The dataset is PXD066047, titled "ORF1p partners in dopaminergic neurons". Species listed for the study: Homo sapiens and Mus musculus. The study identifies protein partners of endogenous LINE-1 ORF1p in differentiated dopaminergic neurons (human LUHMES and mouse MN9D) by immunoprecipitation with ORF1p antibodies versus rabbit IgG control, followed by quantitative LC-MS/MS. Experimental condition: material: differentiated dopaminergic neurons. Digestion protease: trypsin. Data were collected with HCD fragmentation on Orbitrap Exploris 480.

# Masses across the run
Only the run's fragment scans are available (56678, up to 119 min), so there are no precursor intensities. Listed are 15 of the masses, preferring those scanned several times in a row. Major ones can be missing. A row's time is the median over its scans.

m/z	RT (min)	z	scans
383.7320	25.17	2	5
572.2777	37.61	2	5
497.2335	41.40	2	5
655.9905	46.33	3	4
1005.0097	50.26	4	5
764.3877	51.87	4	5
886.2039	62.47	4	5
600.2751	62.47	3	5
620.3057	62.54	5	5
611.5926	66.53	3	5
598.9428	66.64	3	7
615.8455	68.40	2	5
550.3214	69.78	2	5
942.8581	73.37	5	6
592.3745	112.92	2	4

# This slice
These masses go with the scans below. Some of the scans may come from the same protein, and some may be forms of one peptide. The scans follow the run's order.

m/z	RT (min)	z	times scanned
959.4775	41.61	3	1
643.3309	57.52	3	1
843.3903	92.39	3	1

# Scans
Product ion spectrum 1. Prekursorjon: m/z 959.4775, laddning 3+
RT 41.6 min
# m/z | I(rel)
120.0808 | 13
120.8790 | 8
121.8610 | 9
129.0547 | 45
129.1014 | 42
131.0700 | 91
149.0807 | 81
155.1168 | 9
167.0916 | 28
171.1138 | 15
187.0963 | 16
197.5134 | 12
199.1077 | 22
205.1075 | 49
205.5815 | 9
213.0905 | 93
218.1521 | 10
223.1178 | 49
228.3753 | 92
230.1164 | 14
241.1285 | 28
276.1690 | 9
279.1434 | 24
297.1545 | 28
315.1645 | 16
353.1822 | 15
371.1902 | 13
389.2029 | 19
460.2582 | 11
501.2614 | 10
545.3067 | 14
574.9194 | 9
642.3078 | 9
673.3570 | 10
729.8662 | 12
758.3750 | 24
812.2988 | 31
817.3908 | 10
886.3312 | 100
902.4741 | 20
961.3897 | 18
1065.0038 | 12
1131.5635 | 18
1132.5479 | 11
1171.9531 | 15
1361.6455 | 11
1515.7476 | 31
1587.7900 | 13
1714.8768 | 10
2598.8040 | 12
Fragment assignments:
ion	m/z
y1-H2O	129.1014
y14	1515.7476
y14 2+	758.3750
b2	199.1077
y8	902.4741
y10	1131.5635
a2	171.1138
b5	545.3067
Imm-F	120.0808
b13 2+	729.8662
y20-NH3 2+	1065.0038
y4	460.2582
y6	673.3570
y16	1714.8768
y2	218.1521
Candidate: TPFKAWNDTTKAPTADTQTQNVNQAK
Estimated confidence: high, 90%
Protein: Melanoma-associated antigen D1 (MAGED1, Q9Y5V3)

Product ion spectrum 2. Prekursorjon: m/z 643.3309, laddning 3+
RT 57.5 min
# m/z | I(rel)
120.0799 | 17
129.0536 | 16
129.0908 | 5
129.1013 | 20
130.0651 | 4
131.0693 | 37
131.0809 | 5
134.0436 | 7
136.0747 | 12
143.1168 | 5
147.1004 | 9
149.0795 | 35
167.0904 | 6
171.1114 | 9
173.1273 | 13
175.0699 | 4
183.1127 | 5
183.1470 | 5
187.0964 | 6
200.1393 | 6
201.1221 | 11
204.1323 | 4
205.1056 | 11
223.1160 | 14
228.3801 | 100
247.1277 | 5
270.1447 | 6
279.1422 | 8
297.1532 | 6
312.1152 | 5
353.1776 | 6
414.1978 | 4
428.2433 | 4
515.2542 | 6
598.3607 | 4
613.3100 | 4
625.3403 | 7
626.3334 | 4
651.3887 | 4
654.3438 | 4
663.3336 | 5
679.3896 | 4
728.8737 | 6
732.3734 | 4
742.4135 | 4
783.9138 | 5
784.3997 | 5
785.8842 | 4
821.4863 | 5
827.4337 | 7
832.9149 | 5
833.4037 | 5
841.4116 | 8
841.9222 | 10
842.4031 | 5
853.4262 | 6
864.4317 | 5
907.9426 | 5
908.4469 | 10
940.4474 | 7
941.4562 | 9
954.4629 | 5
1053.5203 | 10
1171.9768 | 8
Fragment assignments:
ion	m/z
a2	173.1273
Imm-Y	136.0747
b2	201.1221
y16 2+ isotope	908.4469
b9	1053.5203
b15 2+	841.4116
y1	134.0436
y12 2+	728.8737
y15 2+	864.4317
b12 2+	663.3336
y2	247.1277
b15-NH3 2+	832.9149
b2-H2O	183.1127
y16 2+	907.9426
b14 2+	784.3997
b8	954.4629
b12-H2O 2+	654.3438
Candidate: ISGVDRYYVSKGLENID
Estimated confidence: very high, 99%
Protein: NADH dehydrogenase [ubiquinone] 1 alpha subcomplex subunit 1 (NDUFA1, O15239)

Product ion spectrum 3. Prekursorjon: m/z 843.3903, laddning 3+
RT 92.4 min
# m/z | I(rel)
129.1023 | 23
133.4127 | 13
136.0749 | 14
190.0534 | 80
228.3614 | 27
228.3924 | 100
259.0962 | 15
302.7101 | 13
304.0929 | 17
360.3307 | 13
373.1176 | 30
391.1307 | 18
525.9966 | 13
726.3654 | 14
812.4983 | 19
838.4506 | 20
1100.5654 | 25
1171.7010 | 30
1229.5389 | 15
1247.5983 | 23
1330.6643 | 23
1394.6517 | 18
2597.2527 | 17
Fragment assignments:
ion	m/z
b1	190.0534
b3-H2O	373.1176
y8	1100.5654
y10-CH4SO	1330.6643
y9	1247.5983
y6	838.4506
y10	1394.6517
b3	391.1307
b2	304.0929
Candidate: (+42.01)-M(+15.99)NSLSEANTKFM(+15.99)FDLFQQFR
Estimated confidence: high, 90%
Protein: Serpin B3 (SERPINB3, P29508) (or a close relative)

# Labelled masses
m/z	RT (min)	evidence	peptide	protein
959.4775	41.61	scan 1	TPFKAWNDTTKAPTADTQTQNVNQAK	MAGED1
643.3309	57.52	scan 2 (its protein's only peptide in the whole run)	ISGVDRYYVSKGLENID	NDUFA1 (rests on one peptide)
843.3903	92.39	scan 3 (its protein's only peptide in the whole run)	(+42.01)-M(+15.99)NSLSEANTKFM(+15.99)FDLFQQFR	SERPINB3 (or a close relative) (rests on one peptide)